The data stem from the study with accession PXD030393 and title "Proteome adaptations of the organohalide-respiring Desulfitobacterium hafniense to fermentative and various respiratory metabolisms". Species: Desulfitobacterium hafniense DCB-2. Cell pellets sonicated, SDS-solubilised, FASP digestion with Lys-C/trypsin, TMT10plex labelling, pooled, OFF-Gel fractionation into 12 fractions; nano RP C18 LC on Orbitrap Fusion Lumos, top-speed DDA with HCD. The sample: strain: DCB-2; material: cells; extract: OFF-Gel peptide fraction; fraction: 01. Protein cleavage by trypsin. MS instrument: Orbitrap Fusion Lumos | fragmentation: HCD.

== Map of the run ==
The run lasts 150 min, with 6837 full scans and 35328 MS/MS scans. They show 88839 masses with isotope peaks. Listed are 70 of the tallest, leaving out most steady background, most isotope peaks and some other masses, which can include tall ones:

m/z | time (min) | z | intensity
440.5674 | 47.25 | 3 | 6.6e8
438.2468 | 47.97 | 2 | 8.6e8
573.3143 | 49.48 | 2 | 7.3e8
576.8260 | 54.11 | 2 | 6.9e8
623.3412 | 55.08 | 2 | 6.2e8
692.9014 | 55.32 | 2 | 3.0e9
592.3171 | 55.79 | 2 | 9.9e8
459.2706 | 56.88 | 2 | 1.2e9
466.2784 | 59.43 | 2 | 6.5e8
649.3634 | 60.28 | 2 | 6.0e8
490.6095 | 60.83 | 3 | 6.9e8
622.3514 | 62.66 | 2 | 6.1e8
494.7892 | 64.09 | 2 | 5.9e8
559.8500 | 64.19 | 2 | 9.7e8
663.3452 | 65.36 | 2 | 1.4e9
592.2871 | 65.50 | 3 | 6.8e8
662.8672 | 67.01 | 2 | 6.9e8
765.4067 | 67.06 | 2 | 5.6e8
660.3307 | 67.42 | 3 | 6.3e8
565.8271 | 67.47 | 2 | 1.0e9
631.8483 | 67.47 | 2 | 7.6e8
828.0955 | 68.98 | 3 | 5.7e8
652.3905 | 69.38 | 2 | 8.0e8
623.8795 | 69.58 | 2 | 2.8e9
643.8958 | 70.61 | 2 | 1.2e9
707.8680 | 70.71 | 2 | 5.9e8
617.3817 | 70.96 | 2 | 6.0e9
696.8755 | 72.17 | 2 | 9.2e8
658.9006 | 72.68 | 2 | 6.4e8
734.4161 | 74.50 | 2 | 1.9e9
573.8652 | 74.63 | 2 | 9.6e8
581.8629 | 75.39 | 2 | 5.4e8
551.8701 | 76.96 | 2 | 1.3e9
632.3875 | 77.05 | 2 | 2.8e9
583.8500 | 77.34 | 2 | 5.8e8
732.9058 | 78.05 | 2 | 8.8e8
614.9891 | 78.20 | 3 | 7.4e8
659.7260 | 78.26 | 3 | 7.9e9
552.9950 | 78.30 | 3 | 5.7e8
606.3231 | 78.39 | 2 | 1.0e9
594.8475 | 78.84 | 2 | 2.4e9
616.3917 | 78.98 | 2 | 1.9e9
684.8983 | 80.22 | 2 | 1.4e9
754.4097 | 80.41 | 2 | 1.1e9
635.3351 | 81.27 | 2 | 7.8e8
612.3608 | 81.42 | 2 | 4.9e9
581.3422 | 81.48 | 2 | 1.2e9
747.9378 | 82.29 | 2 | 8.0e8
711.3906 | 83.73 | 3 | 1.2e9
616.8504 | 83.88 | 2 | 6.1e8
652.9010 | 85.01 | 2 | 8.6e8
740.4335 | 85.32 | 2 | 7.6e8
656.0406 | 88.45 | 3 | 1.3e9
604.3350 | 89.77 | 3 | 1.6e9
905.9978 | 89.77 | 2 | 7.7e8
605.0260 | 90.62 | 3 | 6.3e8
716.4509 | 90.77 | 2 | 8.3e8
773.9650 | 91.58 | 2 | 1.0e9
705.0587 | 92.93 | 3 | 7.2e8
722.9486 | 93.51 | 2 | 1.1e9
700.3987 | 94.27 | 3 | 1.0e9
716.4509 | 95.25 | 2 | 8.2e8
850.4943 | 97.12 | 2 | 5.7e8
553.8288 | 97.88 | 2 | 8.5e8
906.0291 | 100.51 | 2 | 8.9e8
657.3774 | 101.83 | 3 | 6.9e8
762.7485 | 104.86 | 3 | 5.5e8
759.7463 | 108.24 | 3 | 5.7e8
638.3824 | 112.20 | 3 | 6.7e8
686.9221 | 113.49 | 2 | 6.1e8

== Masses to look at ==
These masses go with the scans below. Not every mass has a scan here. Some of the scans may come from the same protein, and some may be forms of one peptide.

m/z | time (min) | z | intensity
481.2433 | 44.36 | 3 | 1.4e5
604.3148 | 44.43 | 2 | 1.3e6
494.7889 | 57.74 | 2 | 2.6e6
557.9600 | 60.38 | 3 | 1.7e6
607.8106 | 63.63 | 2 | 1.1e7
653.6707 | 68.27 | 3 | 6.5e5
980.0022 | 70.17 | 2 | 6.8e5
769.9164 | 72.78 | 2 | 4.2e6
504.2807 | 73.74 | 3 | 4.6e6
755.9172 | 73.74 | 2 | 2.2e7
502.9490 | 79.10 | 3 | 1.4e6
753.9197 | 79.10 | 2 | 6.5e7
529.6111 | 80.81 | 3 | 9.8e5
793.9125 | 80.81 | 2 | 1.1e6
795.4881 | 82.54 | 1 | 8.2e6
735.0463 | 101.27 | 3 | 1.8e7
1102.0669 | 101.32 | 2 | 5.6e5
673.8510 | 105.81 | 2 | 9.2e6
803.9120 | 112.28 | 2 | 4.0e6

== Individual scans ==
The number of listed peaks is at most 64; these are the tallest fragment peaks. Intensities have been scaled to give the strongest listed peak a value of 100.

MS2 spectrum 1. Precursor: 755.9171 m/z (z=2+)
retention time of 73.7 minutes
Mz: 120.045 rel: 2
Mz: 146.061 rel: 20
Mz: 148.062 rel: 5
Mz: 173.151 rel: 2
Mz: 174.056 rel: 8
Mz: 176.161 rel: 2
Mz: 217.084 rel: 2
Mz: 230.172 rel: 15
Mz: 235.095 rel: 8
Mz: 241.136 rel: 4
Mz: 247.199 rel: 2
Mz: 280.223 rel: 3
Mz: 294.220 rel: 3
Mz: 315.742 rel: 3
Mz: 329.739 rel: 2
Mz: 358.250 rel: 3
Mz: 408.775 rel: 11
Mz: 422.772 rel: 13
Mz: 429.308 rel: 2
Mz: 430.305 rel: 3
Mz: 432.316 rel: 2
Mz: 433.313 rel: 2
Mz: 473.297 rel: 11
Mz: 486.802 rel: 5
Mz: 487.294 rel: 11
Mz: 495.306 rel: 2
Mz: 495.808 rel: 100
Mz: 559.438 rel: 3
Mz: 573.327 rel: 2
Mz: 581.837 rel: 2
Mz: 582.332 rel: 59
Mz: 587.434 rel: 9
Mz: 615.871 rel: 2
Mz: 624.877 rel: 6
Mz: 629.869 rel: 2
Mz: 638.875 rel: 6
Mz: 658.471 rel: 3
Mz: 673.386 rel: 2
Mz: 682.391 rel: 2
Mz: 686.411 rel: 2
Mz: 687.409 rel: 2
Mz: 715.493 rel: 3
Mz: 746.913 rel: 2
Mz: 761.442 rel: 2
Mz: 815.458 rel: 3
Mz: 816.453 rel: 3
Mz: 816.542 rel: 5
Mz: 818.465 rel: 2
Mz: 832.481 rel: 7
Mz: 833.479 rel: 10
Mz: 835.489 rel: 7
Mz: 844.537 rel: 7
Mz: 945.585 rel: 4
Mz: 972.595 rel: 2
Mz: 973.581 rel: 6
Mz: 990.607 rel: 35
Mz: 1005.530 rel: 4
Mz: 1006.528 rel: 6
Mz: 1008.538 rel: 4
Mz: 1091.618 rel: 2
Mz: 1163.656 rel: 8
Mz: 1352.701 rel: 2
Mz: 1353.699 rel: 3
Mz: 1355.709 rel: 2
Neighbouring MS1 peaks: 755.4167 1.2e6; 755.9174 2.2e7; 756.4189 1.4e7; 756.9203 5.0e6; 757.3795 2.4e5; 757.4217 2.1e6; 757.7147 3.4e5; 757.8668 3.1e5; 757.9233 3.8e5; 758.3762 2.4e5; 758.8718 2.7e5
Candidate peptides:
- [+229.1629]-K[+229.1629]AGEEW[+3.9949]LSE - very likely, 90%
Protein: Nucleoside diphosphate kinase (ndk, B8FZD1)
Marked peaks: [(148.062, "y1"), (217.084, "y2-H2O"), (230.172, "cleaved tag"), (235.095, "y2"), (422.772, "b4(2+)"), (487.294, "b5(2+)"), (559.438, "a1"), (573.327, "b6-H2O(2+)"), (582.332, "b6(2+)"), (587.434, "b1"), (629.869, "b7-H2O(2+)"), (638.875, "b7(2+)"), (658.471, "b2"), (673.386, "b8-H2O(2+)"), (682.391, "b8(2+)"), (715.493, "b3"), (746.913, "precursor-H2O(2+)"), (816.542, "a4"), (844.537, "b4"), (945.585, "a5"), (973.581, "b5"), (1163.656, "b6")]

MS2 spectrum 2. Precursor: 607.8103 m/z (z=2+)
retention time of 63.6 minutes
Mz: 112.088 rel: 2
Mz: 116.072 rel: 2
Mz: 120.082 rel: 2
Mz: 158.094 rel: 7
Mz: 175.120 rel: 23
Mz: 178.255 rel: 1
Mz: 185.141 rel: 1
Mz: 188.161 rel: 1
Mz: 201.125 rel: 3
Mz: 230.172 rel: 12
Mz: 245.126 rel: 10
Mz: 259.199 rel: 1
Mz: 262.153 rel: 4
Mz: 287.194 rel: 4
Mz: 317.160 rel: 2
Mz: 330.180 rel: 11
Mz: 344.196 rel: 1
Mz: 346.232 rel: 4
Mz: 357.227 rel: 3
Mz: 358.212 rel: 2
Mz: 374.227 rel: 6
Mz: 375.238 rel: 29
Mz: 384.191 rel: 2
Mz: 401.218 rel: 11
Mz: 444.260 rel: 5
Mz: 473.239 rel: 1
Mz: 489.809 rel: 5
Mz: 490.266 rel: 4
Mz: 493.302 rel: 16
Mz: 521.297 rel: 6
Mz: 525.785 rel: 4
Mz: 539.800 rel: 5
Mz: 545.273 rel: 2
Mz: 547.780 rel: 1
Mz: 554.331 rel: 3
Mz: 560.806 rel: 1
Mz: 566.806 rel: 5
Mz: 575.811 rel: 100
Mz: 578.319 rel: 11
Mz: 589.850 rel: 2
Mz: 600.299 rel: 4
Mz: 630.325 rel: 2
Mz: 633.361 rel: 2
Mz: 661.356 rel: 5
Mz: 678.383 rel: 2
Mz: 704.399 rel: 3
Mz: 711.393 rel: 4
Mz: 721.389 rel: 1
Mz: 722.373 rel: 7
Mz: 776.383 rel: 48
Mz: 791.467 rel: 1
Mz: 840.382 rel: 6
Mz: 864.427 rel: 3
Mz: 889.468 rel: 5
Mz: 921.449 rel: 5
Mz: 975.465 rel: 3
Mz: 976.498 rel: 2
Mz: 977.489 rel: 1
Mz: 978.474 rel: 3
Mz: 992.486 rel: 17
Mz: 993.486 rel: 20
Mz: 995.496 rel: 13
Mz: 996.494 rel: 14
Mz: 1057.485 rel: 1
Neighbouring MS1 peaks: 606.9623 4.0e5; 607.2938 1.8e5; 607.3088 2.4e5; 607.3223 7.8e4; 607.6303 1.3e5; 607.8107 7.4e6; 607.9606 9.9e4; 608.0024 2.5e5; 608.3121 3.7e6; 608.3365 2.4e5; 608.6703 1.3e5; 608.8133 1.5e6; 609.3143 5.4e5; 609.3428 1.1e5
Candidate peptides:
- [+229.1629]-GSFGM[+15.9949]DISR - near certain, 99%
Protein: Nucleoside diphosphate kinase (ndk, B8FZD1)
Marked peaks: [(112.088, "imm(R-NH3)"), (120.082, "imm(F)"), (158.094, "y1-NH3"), (175.120, "y1"), (230.172, "cleaved tag"), (245.126, "y2-NH3"), (259.199, "a1"), (262.153, "y2"), (287.194, "b1"), (346.232, "a2"), (357.227, "y3-H2O"), (358.212, "y3-NH3"), (374.227, "b2"), (375.238, "y3"), (473.239, "y4-NH3"), (490.266, "y4"), (493.302, "a3"), (521.297, "b3"), (575.811, "precursor-CH4SO(2+)"), (578.319, "b4"), (630.325, "y6-CH4SO"), (661.356, "b5-CH4SO"), (776.383, "b6-CH4SO"), (840.382, "b6"), (864.427, "y8-CH4SO"), (889.468, "b7-CH4SO"), (976.498, "b8-CH4SO")]

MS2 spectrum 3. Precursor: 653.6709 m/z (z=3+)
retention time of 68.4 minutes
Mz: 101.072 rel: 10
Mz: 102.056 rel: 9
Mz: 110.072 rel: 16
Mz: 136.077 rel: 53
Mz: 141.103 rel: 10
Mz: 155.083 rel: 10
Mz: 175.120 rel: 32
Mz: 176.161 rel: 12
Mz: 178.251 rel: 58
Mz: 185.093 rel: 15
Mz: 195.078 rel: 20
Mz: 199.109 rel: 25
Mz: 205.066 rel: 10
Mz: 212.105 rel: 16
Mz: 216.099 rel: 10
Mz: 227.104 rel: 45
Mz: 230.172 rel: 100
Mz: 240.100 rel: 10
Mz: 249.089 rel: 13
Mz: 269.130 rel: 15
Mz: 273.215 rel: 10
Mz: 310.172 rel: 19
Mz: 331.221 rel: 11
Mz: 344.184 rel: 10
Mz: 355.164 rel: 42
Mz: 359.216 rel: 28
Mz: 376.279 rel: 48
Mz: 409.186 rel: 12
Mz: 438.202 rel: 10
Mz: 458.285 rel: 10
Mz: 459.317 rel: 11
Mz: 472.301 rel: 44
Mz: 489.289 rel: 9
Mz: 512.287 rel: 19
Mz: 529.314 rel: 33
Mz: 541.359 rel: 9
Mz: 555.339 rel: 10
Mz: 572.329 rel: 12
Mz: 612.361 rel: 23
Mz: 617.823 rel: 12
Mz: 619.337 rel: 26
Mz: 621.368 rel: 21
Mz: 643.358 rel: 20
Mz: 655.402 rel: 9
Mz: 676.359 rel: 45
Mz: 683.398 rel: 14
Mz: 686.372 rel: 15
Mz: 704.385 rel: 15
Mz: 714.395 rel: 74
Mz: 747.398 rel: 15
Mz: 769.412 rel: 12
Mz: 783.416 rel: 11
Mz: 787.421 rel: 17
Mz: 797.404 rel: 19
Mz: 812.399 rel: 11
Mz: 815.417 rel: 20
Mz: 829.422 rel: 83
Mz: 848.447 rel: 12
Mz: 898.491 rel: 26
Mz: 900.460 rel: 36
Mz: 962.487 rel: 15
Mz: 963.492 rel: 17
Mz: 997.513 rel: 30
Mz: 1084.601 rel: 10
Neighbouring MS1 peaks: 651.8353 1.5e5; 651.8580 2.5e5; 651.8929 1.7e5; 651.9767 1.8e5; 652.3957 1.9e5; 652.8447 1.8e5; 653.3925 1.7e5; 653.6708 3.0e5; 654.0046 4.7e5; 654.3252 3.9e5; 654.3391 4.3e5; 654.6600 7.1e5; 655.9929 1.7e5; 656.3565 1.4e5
Candidate peptides:
- [+229.1629]-ELM[+15.9949]GATNPAN[+0.9840]ANPGSIR - near certain, 99%
Protein: Nucleoside diphosphate kinase (ndk, B8FZD1)
Marked peaks: [(102.056, "imm(E)"), (175.120, "y1"), (230.172, "cleaved tag"), (331.221, "a1"), (355.164, "int(PAN[+0.9840]A)"), (359.216, "b1"), (472.301, "b2"), (512.287, "y5-NH3"), (529.314, "y5"), (555.339, "b3-CH4SO"), (612.361, "b4-CH4SO"), (619.337, "b3"), (643.358, "y6"), (676.359, "b4"), (683.398, "b5-CH4SO"), (714.395, "y7"), (747.398, "b5"), (812.399, "y8-NH3"), (829.422, "y8"), (848.447, "b6"), (898.491, "b7-CH4SO"), (900.460, "y9"), (962.487, "b7"), (963.492, "b7+i"), (997.513, "y10")]

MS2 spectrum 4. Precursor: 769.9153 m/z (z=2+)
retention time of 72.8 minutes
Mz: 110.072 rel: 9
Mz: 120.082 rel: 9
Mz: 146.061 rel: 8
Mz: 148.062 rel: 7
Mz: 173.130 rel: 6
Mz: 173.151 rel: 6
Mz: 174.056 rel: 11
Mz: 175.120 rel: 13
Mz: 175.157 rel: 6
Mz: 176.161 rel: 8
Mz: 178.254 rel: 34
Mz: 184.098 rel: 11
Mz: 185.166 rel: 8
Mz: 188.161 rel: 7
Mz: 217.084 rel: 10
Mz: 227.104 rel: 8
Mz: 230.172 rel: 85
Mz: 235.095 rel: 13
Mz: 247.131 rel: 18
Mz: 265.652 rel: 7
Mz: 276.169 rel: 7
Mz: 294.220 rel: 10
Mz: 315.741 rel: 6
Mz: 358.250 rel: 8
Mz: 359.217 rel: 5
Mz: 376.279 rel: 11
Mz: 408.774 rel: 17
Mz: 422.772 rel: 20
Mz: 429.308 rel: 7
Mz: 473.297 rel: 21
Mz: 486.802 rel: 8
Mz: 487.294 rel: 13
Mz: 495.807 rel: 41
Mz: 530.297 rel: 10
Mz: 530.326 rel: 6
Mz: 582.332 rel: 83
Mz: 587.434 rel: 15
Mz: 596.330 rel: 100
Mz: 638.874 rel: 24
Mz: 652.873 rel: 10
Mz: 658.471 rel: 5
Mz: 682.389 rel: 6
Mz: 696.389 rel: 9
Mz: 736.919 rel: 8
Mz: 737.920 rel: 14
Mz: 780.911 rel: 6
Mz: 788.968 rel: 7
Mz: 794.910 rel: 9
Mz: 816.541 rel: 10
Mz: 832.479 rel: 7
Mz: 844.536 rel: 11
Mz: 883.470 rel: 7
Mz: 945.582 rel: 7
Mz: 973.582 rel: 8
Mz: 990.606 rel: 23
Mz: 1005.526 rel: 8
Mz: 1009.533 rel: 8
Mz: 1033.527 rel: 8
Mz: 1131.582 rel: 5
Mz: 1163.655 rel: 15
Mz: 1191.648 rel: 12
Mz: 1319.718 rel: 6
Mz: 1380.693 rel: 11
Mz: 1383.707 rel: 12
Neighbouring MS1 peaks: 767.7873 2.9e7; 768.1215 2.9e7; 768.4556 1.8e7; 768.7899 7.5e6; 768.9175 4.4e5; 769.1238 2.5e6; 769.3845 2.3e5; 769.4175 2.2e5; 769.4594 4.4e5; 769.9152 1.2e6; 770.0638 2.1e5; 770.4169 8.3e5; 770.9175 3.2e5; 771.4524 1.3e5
Against scan 1, this peptide measures about 28.00 Da heavier. The peaks in common include scan 1's b1, b2, b4, b4(2+), b5, b5(2+), y1 and y2. Shifted by that mass, divided by the ion's charge: scan 1's b6 to 1191.648, b6(2+) to 596.330, b7(2+) to 652.873, b8(2+) to 696.389.
Candidate peptides:
- [+229.1629]-K[+229.1629]AGEEW[+31.9898]LSE - very likely, 90%
Protein: Nucleoside diphosphate kinase (ndk, B8FZD1)
Marked peaks: [(148.062, "y1"), (217.084, "y2-H2O"), (230.172, "cleaved tag"), (235.095, "y2"), (422.772, "b4(2+)"), (487.294, "b5(2+)"), (587.434, "b1"), (596.330, "b6(2+)"), (652.873, "b7(2+)"), (658.471, "b2"), (696.389, "b8(2+)"), (816.541, "a4"), (844.536, "b4"), (945.582, "a5"), (973.582, "b5"), (1163.655, "a6"), (1191.648, "b6")]

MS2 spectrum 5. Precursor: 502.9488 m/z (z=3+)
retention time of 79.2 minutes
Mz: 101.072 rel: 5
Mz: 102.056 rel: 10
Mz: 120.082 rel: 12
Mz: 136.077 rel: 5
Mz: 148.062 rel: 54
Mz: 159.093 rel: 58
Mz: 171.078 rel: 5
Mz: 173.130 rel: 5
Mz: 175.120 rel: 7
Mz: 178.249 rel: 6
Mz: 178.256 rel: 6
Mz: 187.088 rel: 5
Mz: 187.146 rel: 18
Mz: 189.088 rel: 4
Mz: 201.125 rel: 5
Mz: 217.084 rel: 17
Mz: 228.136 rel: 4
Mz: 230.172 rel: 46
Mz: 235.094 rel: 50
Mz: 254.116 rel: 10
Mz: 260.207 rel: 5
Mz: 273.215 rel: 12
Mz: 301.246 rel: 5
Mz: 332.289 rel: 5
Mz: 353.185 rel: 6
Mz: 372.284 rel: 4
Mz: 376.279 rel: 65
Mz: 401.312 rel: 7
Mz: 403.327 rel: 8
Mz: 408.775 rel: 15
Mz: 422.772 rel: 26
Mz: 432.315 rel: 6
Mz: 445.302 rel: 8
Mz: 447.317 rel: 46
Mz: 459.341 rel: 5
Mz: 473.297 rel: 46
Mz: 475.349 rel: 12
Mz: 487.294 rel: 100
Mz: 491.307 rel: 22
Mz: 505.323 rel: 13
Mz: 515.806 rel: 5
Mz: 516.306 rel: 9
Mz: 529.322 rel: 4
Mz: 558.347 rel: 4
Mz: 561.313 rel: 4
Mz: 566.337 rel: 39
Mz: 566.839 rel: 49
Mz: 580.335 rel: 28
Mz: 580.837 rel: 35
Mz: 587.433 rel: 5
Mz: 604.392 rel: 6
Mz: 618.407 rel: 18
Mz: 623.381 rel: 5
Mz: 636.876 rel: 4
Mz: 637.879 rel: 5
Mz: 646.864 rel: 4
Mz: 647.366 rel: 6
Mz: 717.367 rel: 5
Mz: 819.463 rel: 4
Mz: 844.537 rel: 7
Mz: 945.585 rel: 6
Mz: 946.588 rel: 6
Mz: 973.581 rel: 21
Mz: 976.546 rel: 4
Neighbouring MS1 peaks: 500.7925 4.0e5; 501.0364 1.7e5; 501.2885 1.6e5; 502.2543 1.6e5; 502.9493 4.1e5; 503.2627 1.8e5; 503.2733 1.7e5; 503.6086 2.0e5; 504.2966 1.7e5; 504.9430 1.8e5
Relative to scan 1, the neutral mass is about 4.00 Da lighter. Shared peaks include that scan's b1, b4, b4(2+), b5, b5(2+), y1 and y2. Shifted by that mass, divided by the ion's charge: scan 1's b6(2+) to 580.335, b7(2+) to 636.876.
Candidate peptides:
- [+229.1629]-K[+229.1629]AGEEWLSE - near certain, 99%
Protein: Nucleoside diphosphate kinase (ndk, B8FZD1)
Marked peaks: [(102.056, "imm(E)"), (148.062, "y1"), (159.093, "imm(W)"), (217.084, "y2-H2O"), (230.172, "cleaved tag"), (235.094, "y2"), (422.772, "b4(2+)"), (487.294, "b5(2+)"), (580.335, "b6(2+)"), (580.837, "b6(2+)+i"), (587.433, "b1"), (636.876, "b7(2+)"), (844.537, "b4"), (945.585, "a5"), (946.588, "a5+i"), (973.581, "b5")]

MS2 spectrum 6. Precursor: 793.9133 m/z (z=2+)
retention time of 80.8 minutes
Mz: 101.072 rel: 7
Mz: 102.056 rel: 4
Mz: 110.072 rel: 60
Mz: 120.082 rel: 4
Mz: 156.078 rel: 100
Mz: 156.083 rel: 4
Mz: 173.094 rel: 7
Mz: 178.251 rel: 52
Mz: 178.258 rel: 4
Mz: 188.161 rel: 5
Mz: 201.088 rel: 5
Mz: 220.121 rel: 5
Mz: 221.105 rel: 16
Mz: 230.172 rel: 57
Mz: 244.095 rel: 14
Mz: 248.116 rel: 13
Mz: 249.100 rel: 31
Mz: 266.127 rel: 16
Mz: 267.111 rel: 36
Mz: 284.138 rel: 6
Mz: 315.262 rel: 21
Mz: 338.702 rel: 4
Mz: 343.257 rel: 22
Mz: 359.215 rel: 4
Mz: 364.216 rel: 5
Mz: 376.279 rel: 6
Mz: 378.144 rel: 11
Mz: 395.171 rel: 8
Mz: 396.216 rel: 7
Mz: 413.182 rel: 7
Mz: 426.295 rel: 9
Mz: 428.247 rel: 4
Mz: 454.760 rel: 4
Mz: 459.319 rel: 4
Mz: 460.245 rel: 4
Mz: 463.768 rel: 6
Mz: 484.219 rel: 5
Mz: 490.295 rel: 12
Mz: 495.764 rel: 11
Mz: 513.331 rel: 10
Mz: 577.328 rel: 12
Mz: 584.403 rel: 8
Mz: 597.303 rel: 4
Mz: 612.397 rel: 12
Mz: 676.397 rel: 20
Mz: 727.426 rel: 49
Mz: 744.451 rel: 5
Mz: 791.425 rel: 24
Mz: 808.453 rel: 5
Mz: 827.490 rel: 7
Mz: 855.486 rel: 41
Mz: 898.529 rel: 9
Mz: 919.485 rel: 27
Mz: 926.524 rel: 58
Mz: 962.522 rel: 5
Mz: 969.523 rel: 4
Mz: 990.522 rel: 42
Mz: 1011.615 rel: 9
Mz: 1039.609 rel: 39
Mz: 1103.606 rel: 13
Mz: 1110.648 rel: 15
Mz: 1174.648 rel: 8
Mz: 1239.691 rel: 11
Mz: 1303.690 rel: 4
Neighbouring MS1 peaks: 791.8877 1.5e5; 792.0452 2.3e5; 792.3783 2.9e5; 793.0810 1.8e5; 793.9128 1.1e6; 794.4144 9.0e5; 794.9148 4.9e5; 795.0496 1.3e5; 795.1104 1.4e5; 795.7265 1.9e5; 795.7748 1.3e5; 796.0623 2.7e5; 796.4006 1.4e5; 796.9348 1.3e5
Candidate peptides:
- [+229.1629]-LM[+15.9949]SVDQALAEQH - near certain, 99%
Protein: Nucleoside diphosphate kinase (ndk, B8FZD1)
Marked peaks: [(101.072, "imm(Q)"), (102.056, "imm(E)"), (110.072, "imm(H)"), (156.078, "y1"), (173.094, "int(AE-CO)"), (201.088, "int(AE)"), (230.172, "cleaved tag"), (244.095, "int(DQ)"), (266.127, "y2-H2O"), (267.111, "y2-NH3"), (284.138, "y2"), (315.262, "a1"), (343.257, "b1"), (395.171, "y3-H2O"), (413.182, "y3"), (426.295, "b2-CH4SO"), (484.219, "y4"), (490.295, "b2"), (513.331, "b3-CH4SO"), (577.328, "b3"), (597.303, "y5"), (612.397, "b4-CH4SO"), (676.397, "b4"), (727.426, "b5-CH4SO"), (791.425, "b5"), (855.486, "b6-CH4SO"), (919.485, "b6"), (926.524, "b7-CH4SO"), (962.522, "a7"), (990.522, "b7"), (1039.609, "b8-CH4SO"), (1103.606, "b8"), (1110.648, "b9-CH4SO"), (1174.648, "b9"), (1239.691, "b10-CH4SO"), (1303.690, "b10")]

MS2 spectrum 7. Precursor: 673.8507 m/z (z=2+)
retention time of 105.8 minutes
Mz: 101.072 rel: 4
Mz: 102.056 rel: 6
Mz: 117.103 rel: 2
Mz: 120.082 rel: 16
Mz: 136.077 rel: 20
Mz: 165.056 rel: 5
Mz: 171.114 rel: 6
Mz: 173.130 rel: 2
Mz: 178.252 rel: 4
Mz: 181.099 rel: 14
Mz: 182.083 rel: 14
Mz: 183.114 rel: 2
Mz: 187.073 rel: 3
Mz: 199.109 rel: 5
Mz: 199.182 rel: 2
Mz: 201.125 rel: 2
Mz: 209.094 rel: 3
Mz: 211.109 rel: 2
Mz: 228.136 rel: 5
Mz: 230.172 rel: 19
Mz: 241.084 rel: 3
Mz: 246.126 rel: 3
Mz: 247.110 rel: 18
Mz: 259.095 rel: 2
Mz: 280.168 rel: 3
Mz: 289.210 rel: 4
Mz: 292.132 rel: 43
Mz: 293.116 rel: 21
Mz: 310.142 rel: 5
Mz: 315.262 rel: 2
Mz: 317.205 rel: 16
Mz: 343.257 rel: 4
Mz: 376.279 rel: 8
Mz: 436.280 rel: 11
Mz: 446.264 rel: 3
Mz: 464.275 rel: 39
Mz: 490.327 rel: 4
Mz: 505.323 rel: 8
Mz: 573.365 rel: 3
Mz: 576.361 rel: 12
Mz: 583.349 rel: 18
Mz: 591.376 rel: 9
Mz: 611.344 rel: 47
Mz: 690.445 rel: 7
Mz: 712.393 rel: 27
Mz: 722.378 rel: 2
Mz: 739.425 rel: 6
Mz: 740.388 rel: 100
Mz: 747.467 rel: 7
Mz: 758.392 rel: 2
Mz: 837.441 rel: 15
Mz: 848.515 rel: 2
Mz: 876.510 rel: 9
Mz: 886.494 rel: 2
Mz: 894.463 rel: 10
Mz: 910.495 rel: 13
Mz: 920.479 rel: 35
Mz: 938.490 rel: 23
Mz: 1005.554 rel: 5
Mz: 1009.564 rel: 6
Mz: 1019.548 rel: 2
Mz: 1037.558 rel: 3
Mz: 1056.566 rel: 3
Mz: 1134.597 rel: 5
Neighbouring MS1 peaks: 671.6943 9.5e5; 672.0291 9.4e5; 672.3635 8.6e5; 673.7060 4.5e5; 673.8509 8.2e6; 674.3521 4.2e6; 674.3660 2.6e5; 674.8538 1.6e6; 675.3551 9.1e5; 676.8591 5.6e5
Candidate peptides:
- [+229.1629]-SFFEPTVQY - near certain, 99%
Protein: Nucleoside diphosphate kinase (ndk, B8FZD1)
Marked peaks: [(101.072, "imm(Q)"), (102.056, "imm(E)"), (120.082, "imm(F)"), (136.077, "imm(Y)"), (171.114, "int(PT-CO)"), (173.130, "int(TV-CO)"), (181.099, "int(PT-H2O)"), (182.083, "y1"), (183.114, "int(TV-H2O)"), (199.109, "int(PT)"), (201.125, "int(TV)"), (228.136, "int(VQ)"), (230.172, "cleaved tag"), (289.210, "a1"), (292.132, "y2-H2O"), (293.116, "y2-NH3"), (310.142, "y2"), (317.205, "b1"), (436.280, "a2"), (446.264, "b2-H2O"), (464.275, "b2"), (583.349, "a3"), (611.344, "b3"), (712.393, "a4"), (722.378, "b4-H2O"), (740.388, "b4"), (837.441, "b5"), (910.495, "a6"), (920.479, "b6-H2O"), (938.490, "b6"), (1009.564, "a7"), (1019.548, "b7-H2O"), (1037.558, "b7")]

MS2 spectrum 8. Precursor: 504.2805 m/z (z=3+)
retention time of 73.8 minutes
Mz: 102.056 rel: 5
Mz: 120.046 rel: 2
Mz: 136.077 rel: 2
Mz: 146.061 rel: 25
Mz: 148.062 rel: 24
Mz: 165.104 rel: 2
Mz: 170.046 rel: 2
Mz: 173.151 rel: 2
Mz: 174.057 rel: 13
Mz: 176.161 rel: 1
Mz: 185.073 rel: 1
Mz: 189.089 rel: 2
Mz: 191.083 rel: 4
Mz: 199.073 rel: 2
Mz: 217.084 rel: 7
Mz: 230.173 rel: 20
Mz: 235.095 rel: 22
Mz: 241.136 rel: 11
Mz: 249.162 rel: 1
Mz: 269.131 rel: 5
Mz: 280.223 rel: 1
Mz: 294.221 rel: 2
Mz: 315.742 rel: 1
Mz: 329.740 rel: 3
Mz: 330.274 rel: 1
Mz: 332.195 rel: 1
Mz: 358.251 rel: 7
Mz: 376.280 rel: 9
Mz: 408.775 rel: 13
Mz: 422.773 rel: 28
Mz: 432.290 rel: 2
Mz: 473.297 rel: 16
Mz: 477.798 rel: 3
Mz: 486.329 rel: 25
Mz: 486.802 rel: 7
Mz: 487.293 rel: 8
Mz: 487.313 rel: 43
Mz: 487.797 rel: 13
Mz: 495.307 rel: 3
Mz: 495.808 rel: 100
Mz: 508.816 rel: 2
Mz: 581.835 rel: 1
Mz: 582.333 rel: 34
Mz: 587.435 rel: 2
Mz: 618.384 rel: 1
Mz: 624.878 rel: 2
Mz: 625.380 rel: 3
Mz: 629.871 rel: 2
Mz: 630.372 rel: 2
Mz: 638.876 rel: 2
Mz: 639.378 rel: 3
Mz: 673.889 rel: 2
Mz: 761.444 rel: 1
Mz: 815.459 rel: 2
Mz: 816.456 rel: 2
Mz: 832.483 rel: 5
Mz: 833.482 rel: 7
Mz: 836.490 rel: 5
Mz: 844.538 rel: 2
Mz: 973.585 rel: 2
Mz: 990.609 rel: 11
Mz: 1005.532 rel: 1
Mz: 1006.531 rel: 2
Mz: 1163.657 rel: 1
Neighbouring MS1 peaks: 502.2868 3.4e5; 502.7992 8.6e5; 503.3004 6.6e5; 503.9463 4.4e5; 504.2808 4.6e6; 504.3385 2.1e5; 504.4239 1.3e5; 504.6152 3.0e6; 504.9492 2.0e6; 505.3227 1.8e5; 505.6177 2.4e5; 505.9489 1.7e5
The same neutral mass as scan 1, in a different charge state and at about the same time. Shared peaks include that scan's b4(2+), b5, b5(2+), b6, b6(2+), b7(2+), y1 and y2.
Candidate peptides:
- [+229.1629]-K[+229.1629]AGEEW[+3.9949]LSE - very likely, 90%
Protein: Nucleoside diphosphate kinase (ndk, B8FZD1)
Marked peaks: [(102.056, "imm(E)"), (148.062, "y1"), (217.084, "y2-H2O"), (230.173, "cleaved tag"), (235.095, "y2"), (294.221, "b1(2+)"), (329.740, "b2(2+)"), (358.251, "b3(2+)"), (422.773, "b4(2+)"), (487.293, "b5(2+)"), (582.333, "b6(2+)"), (587.435, "b1"), (629.871, "b7-H2O(2+)"), (630.372, "b7-H2O(2+)+i"), (638.876, "b7(2+)"), (639.378, "b7(2+)+i"), (844.538, "b4"), (973.585, "b5"), (1163.657, "b6")]

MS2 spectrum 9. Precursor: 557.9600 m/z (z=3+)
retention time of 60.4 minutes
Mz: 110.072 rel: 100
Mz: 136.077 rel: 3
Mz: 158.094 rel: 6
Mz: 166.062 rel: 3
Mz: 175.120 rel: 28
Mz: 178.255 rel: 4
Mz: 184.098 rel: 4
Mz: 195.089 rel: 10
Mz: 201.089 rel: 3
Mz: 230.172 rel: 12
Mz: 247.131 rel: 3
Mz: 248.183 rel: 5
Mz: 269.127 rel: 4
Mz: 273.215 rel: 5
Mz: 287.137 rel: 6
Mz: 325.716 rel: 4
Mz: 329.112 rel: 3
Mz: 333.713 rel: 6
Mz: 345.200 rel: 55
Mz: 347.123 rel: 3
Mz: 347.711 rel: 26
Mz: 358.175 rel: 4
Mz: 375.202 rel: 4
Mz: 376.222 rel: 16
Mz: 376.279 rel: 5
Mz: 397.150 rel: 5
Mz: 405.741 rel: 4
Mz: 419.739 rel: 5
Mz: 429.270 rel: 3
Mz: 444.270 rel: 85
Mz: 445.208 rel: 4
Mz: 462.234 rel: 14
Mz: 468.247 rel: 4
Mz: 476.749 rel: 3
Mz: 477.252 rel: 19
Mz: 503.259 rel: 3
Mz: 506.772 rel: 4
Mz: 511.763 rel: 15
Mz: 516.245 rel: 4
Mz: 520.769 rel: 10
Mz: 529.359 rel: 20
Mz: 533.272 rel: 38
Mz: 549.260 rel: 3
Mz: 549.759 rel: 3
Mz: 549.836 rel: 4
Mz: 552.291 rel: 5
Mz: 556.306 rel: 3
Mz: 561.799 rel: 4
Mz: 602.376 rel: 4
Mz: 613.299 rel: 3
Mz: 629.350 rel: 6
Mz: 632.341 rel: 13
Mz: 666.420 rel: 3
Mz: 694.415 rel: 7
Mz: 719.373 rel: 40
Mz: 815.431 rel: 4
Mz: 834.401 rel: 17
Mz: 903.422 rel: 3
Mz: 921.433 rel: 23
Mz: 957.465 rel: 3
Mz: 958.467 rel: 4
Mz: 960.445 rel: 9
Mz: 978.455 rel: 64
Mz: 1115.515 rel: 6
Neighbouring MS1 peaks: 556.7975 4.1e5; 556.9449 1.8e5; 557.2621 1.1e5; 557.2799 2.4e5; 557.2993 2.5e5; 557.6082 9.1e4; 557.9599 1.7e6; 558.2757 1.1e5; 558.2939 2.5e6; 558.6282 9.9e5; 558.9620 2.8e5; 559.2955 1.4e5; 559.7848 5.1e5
Candidate peptides:
- [+229.1629]-N[+0.9840]VIHGSDSVASAER - near certain, 99%
Protein: Nucleoside diphosphate kinase (ndk, B8FZD1)
Marked peaks: [(110.072, "imm(H)"), (158.094, "y1-NH3"), (175.120, "y1"), (195.089, "int(HG)"), (201.089, "int(AE)"), (230.172, "cleaved tag"), (287.137, "y2-NH3"), (345.200, "b1"), (347.123, "int(GSDS)"), (347.711, "b4(2+)"), (358.175, "y3-NH3"), (375.202, "y3"), (376.222, "b5(2+)"), (397.150, "int(HGSD)"), (419.739, "b6(2+)"), (444.270, "b2"), (445.208, "y4-NH3"), (462.234, "y4"), (468.247, "b7-H2O(2+)"), (477.252, "b7(2+)"), (511.763, "b8-H2O(2+)"), (516.245, "y5-NH3"), (520.769, "b8(2+)"), (529.359, "a3"), (533.272, "y5"), (549.260, "y11-H2O(2+)"), (549.759, "y11-H2O(2+)+i"), (632.341, "y6"), (666.420, "a4"), (694.415, "b4"), (719.373, "y7"), (834.401, "y8"), (903.422, "y9-H2O"), (921.433, "y9"), (960.445, "y10-H2O"), (978.455, "y10"), (1115.515, "y11")]

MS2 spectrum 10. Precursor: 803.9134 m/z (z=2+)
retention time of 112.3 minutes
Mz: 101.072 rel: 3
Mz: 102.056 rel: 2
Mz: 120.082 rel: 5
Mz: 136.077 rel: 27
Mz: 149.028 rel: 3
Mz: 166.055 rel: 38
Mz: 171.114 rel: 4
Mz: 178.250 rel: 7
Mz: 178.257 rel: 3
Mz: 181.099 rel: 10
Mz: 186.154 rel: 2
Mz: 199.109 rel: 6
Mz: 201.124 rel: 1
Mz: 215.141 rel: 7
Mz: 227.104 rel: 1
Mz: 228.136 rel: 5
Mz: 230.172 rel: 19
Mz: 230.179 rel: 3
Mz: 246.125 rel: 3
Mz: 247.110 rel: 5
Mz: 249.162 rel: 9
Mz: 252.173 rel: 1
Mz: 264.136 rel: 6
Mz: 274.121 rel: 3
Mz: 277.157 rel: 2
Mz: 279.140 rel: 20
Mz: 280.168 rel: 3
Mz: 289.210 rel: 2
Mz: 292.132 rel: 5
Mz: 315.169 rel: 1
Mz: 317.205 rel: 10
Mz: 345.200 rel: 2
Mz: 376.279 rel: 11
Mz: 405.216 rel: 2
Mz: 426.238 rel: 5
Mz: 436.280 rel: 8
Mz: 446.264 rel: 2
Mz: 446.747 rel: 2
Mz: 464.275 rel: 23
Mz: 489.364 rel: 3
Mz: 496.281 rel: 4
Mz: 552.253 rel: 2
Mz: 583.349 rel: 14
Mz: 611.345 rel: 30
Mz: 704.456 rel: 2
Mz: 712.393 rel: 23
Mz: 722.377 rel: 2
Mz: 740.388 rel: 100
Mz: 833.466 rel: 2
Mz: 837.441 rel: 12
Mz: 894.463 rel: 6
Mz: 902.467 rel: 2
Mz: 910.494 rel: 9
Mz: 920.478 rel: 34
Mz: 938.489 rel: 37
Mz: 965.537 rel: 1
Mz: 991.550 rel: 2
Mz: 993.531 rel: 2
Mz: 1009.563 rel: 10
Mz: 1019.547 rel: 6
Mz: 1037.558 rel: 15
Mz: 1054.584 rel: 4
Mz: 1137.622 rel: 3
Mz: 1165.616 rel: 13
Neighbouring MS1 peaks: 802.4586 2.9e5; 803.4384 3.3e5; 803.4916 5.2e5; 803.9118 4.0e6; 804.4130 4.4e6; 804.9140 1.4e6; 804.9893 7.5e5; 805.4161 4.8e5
Against scan 7, the neutral mass is about 260.13 Da heavier. Shared peaks include that scan's b1, b2, b3, b4, b5, b6 and b7.
Candidate peptides:
- [+229.1629]-SFFEPTVQYIM[+15.9949] - near certain, 99%
Protein: Nucleoside diphosphate kinase (ndk, B8FZD1)
Marked peaks: [(101.072, "imm(Q)"), (102.056, "imm(E)"), (120.082, "imm(F)"), (136.077, "imm(Y)"), (166.055, "y1"), (171.114, "int(PT-CO)"), (181.099, "int(PT-H2O)"), (199.109, "int(PT)"), (201.124, "int(TV)"), (215.141, "y2-CH4SO"), (227.104, "int(EP)"), (228.136, "int(VQ)"), (230.172, "cleaved tag"), (249.162, "int(YI-CO)"), (264.136, "int(QY-CO)"), (277.157, "int(YI)"), (279.140, "y2"), (289.210, "a1"), (292.132, "int(QY)"), (317.205, "b1"), (405.216, "int(QYI)"), (426.238, "int(PTVQ)"), (436.280, "a2"), (446.264, "b2-H2O"), (464.275, "b2"), (552.253, "y4-H2O"), (583.349, "a3"), (611.345, "b3"), (712.393, "a4"), (722.377, "b4-H2O"), (740.388, "b4"), (837.441, "b5"), (910.494, "a6"), (920.478, "b6-H2O"), (938.489, "b6"), (1009.563, "a7"), (1019.547, "b7-H2O"), (1037.558, "b7"), (1137.622, "a8"), (1165.616, "b8")]

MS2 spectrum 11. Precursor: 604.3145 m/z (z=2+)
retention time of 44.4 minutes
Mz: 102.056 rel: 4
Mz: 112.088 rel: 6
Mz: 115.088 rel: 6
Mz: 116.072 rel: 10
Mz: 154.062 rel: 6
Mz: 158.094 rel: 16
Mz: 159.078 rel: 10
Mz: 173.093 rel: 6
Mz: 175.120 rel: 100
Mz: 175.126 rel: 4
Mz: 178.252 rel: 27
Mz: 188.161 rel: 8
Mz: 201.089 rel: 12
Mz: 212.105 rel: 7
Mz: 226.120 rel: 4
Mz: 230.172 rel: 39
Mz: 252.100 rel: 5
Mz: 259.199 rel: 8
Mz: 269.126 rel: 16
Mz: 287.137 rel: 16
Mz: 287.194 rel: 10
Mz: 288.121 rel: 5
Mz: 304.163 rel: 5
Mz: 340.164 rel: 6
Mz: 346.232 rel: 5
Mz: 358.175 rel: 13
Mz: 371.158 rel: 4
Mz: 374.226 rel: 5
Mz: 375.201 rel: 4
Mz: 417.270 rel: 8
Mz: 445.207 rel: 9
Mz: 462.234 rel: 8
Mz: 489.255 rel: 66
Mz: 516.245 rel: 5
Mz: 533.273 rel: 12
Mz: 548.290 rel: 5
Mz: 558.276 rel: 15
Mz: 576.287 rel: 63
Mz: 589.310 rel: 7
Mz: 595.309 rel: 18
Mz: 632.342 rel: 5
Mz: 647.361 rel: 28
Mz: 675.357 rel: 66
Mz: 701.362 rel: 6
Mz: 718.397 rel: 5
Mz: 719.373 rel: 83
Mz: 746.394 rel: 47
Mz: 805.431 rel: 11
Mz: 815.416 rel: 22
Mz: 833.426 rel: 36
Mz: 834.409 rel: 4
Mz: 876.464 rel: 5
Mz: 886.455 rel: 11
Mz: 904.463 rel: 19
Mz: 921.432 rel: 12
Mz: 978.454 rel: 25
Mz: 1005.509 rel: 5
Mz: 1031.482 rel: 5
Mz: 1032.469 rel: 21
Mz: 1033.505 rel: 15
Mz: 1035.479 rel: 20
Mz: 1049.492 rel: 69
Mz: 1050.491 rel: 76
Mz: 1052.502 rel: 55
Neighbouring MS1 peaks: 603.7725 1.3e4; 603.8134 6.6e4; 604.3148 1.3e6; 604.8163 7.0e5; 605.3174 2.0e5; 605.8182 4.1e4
Compared with scan 9, the neutral mass is about 464.24 Da lighter. Shared peaks include scan 9's y1, y3, y4, y5, y6, y7, y8 and y9.
Candidate peptides:
- [+229.1629]-GSDSVASAER - near certain, 99%
Protein: Nucleoside diphosphate kinase (ndk, B8FZD1)
Marked peaks: [(102.056, "imm(E)"), (112.088, "imm(R-NH3)"), (158.094, "y1-NH3"), (159.078, "int(AS)"), (173.093, "int(AE-CO)"), (175.120, "y1"), (201.089, "int(AE)"), (230.172, "cleaved tag"), (259.199, "a1"), (287.137, "y2-NH3"), (287.194, "b1"), (288.121, "int(SAE)"), (304.163, "y2"), (346.232, "a2"), (358.175, "y3-NH3"), (374.226, "b2"), (375.201, "y3"), (445.207, "y4-NH3"), (462.234, "y4"), (489.255, "b3"), (516.245, "y5-NH3"), (533.273, "y5"), (548.290, "a4"), (558.276, "b4-H2O"), (576.287, "b4"), (595.309, "precursor-H2O(2+)"), (632.342, "y6"), (647.361, "a5"), (675.357, "b5"), (701.362, "y7-H2O"), (718.397, "a6"), (719.373, "y7"), (746.394, "b6"), (805.431, "a7"), (815.416, "b7-H2O"), (833.426, "b7"), (834.409, "y8"), (876.464, "a8"), (886.455, "b8-H2O"), (904.463, "b8"), (921.432, "y9"), (1005.509, "a9"), (1033.505, "b9")]

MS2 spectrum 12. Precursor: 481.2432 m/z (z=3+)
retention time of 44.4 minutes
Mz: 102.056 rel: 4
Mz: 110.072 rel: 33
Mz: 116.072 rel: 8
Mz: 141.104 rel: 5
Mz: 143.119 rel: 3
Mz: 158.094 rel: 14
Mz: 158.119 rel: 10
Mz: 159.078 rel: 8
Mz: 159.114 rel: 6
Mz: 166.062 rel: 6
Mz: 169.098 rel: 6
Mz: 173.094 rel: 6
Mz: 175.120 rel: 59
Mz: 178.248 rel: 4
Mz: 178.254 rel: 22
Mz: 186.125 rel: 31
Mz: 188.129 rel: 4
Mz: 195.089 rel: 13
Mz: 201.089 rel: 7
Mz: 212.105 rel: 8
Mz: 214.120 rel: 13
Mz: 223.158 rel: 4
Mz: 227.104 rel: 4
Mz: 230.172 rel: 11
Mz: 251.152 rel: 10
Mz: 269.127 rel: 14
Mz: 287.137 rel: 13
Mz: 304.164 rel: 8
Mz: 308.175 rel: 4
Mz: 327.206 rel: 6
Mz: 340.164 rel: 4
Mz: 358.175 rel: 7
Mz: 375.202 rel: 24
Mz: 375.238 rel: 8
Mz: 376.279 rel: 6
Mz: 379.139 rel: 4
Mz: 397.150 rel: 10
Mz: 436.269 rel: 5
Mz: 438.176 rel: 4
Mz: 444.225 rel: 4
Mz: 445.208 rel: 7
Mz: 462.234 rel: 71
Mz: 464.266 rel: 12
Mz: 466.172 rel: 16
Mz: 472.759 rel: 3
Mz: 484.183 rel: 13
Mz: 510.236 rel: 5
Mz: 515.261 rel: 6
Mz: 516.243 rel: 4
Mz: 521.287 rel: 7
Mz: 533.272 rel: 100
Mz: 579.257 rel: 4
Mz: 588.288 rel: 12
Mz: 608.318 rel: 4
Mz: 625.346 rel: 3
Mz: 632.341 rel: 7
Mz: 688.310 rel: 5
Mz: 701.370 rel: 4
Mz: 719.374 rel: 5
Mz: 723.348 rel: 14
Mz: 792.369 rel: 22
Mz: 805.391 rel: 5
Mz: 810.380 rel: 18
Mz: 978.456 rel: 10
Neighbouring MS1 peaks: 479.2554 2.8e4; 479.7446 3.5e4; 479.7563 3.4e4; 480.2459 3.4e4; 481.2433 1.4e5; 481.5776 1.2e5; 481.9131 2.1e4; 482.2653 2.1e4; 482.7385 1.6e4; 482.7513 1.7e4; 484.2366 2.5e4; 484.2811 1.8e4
Relative to scan 9, this peptide measures about 230.15 Da lighter. The peaks in common include scan 9's y1, y3, y4, y5, y6, y7 and y10. Moved by the same mass: that scan's b2 to 214.120, b4 to 464.266.
Candidate peptides:
- NVIHGSDSVASAER - near certain, 99%
Protein: Nucleoside diphosphate kinase (ndk, B8FZD1)
Marked peaks: [(102.056, "imm(E)"), (110.072, "imm(H)"), (158.094, "y1-NH3"), (159.078, "int(AS)"), (173.094, "int(AE-CO)"), (175.120, "y1"), (186.125, "a2"), (195.089, "int(HG)"), (201.089, "int(AE)"), (214.120, "b2"), (223.158, "int(IH-CO)"), (251.152, "int(IH)"), (287.137, "y2-NH3"), (304.164, "y2"), (308.175, "int(IHG)"), (327.206, "b3"), (358.175, "y3-NH3"), (375.202, "y3"), (397.150, "int(HGSD)"), (436.269, "a4"), (444.225, "y4-H2O"), (445.208, "y4-NH3"), (462.234, "y4"), (464.266, "b4"), (515.261, "y5-H2O"), (516.243, "y5-NH3"), (521.287, "b5"), (533.272, "y5"), (608.318, "b6"), (632.341, "y6"), (701.370, "y7-H2O"), (719.374, "y7"), (723.348, "b7"), (792.369, "b8-H2O"), (810.380, "b8"), (978.456, "y10")]

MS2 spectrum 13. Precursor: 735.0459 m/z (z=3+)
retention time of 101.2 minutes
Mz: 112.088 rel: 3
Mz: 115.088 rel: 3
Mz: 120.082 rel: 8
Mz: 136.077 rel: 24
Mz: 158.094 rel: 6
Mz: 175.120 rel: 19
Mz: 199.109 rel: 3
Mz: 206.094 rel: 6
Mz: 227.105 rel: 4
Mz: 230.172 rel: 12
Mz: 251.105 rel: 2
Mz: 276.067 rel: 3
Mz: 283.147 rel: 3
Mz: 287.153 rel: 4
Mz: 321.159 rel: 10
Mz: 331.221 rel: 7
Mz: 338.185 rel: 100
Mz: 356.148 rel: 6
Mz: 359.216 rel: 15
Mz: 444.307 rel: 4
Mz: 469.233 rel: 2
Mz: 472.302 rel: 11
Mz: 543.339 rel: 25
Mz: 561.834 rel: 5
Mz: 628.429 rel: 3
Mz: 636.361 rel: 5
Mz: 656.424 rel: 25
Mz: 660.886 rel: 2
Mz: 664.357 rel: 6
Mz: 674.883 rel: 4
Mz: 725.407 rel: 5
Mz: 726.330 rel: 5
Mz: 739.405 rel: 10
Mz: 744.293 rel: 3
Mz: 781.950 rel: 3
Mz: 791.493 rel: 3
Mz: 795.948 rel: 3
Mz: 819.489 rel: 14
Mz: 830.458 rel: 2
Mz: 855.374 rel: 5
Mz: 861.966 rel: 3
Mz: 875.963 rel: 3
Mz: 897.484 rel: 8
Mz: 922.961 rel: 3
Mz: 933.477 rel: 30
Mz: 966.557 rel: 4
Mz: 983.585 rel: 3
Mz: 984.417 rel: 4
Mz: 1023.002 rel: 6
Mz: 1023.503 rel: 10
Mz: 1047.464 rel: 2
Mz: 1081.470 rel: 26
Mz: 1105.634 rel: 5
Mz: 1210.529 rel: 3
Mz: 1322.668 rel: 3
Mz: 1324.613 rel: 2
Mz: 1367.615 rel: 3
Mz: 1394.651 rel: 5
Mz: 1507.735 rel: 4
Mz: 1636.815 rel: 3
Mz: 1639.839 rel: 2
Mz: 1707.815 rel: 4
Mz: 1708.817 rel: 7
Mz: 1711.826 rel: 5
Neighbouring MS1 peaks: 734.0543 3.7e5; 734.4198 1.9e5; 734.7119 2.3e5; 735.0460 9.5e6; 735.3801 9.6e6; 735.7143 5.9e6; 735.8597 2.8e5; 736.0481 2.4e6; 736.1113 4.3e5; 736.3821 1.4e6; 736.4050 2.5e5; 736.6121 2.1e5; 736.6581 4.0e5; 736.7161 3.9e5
Candidate peptides:
- [+229.1629]-EIALYFRPEELC[+57.0215]DYR - near certain, 99%
Protein: Nucleoside diphosphate kinase (ndk, B8FZD1)
Marked peaks: [(112.088, "imm(R-NH3)"), (120.082, "imm(F)"), (136.077, "imm(Y)"), (158.094, "y1-NH3"), (175.120, "y1"), (199.109, "int(PE-CO)"), (227.105, "int(PE)"), (230.172, "cleaved tag"), (276.067, "int(C[+57.0215]D)"), (321.159, "y2-NH3"), (331.221, "a1"), (338.185, "y2"), (356.148, "int(PEE)"), (359.216, "b1"), (444.307, "a2"), (469.233, "int(PEEL)"), (472.302, "b2"), (543.339, "b3"), (561.834, "b7(2+)"), (628.429, "a4"), (656.424, "b4"), (674.883, "b9(2+)"), (726.330, "y5"), (739.405, "b10(2+)"), (744.293, "int(PEELC[+57.0215]D)"), (791.493, "a5"), (795.948, "b11(2+)"), (819.489, "b5"), (855.374, "y6"), (875.963, "b12(2+)"), (922.961, "y14(2+)"), (933.477, "b13(2+)"), (966.557, "b6"), (984.417, "y7"), (1081.470, "y8"), (1105.634, "b7-NH3"), (1367.615, "y10-NH3")]

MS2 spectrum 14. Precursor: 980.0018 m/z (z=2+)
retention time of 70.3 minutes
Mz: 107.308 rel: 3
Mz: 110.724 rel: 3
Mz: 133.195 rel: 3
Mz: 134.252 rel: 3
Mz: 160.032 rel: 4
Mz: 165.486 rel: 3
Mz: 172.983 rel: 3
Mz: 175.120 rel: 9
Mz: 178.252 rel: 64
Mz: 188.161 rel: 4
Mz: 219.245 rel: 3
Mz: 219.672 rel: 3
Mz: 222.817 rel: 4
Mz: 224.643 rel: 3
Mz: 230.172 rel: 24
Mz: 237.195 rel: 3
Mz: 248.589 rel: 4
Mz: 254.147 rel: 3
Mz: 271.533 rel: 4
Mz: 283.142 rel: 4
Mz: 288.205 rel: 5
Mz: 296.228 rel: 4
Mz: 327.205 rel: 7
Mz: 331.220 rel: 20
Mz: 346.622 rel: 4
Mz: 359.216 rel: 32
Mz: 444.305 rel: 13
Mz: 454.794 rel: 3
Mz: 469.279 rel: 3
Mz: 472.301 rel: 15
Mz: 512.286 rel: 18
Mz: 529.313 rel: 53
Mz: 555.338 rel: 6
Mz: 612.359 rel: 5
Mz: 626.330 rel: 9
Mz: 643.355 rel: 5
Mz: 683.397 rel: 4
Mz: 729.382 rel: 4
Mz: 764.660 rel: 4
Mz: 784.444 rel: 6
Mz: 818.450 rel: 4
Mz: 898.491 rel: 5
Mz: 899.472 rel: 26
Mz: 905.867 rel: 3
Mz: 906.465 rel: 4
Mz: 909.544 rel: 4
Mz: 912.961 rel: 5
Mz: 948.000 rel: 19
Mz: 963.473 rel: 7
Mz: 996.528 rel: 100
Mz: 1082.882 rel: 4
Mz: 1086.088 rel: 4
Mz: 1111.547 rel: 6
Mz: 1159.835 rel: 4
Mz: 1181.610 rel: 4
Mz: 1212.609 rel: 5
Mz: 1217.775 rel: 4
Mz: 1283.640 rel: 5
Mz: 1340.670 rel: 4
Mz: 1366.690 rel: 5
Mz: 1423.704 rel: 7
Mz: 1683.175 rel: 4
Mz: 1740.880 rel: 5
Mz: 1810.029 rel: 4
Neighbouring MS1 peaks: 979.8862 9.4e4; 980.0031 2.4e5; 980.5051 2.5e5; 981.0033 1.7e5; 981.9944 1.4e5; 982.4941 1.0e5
The same neutral mass as scan 3, in a different charge state, but 2 min later. A modification may sit on another residue here, which would move the fragments between the two sites. Shared peaks include scan 3's b1, b2, y1, y5 and y6.
Candidate peptides:
- [+229.1629]-ELM[+15.9949]GATN[+0.9840]PANANPGSIR - near certain, 99%
Protein: Nucleoside diphosphate kinase (ndk, B8FZD1)
Marked peaks: [(175.120, "y1"), (230.172, "cleaved tag"), (283.142, "int(PAN)"), (288.205, "y2"), (331.220, "a1"), (359.216, "b1"), (444.305, "a2"), (472.301, "b2"), (512.286, "y5-NH3"), (529.313, "y5"), (555.338, "b3-CH4SO"), (612.359, "b4-CH4SO"), (626.330, "y6-NH3"), (643.355, "y6"), (683.397, "b5-CH4SO"), (729.382, "b5-H2O"), (784.444, "b6-CH4SO"), (899.472, "y9"), (948.000, "precursor-CH4SO(2+)"), (963.473, "b7"), (996.528, "y10"), (1111.547, "y11"), (1181.610, "b10-CH4SO"), (1212.609, "y12"), (1283.640, "y13"), (1340.670, "y14"), (1366.690, "b12-CH4SO"), (1423.704, "y15-CH4SO")]

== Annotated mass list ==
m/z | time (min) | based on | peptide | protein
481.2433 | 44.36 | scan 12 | NVIHGSDSVASAER | ndk
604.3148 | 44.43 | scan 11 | [+229.1629]-GSDSVASAER | ndk
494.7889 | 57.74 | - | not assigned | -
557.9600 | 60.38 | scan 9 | [+229.1629]-N[+0.9840]VIHGSDSVASAER | ndk
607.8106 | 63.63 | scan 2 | [+229.1629]-GSFGM[+15.9949]DISR | ndk
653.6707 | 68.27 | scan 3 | [+229.1629]-ELM[+15.9949]GATNPAN[+0.9840]ANPGSIR | ndk
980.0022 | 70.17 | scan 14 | [+229.1629]-ELM[+15.9949]GATN[+0.9840]PANANPGSIR | ndk
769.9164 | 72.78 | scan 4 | [+229.1629]-K[+229.1629]AGEEW[+31.9898]LSE | ndk
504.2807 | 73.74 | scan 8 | [+229.1629]-K[+229.1629]AGEEW[+3.9949]LSE | ndk
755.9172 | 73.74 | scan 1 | [+229.1629]-K[+229.1629]AGEEW[+3.9949]LSE | ndk
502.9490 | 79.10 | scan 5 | [+229.1629]-K[+229.1629]AGEEWLSE | ndk
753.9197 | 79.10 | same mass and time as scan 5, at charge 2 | [+229.1629]-K[+229.1629]AGEEWLSE | ndk
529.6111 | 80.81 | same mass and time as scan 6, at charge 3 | [+229.1629]-LM[+15.9949]SVDQALAEQH | ndk
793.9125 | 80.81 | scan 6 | [+229.1629]-LM[+15.9949]SVDQALAEQH | ndk
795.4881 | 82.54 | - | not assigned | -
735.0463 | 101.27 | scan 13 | [+229.1629]-EIALYFRPEELC[+57.0215]DYR | ndk
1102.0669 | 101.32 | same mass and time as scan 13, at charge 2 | [+229.1629]-EIALYFRPEELC[+57.0215]DYR | ndk
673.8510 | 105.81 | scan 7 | [+229.1629]-SFFEPTVQY | ndk
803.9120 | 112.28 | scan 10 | [+229.1629]-SFFEPTVQYIM[+15.9949] | ndk

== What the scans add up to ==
- Scans 1, 2, 3, 4, 5, 6, 7, 8, 9, 10, 11, 12, 13 and 14: 9 peptides of Nucleoside diphosphate kinase (ndk, B8FZD1). These scans cover residues 37-48, 56-66 and 86-149 of its 149 residues.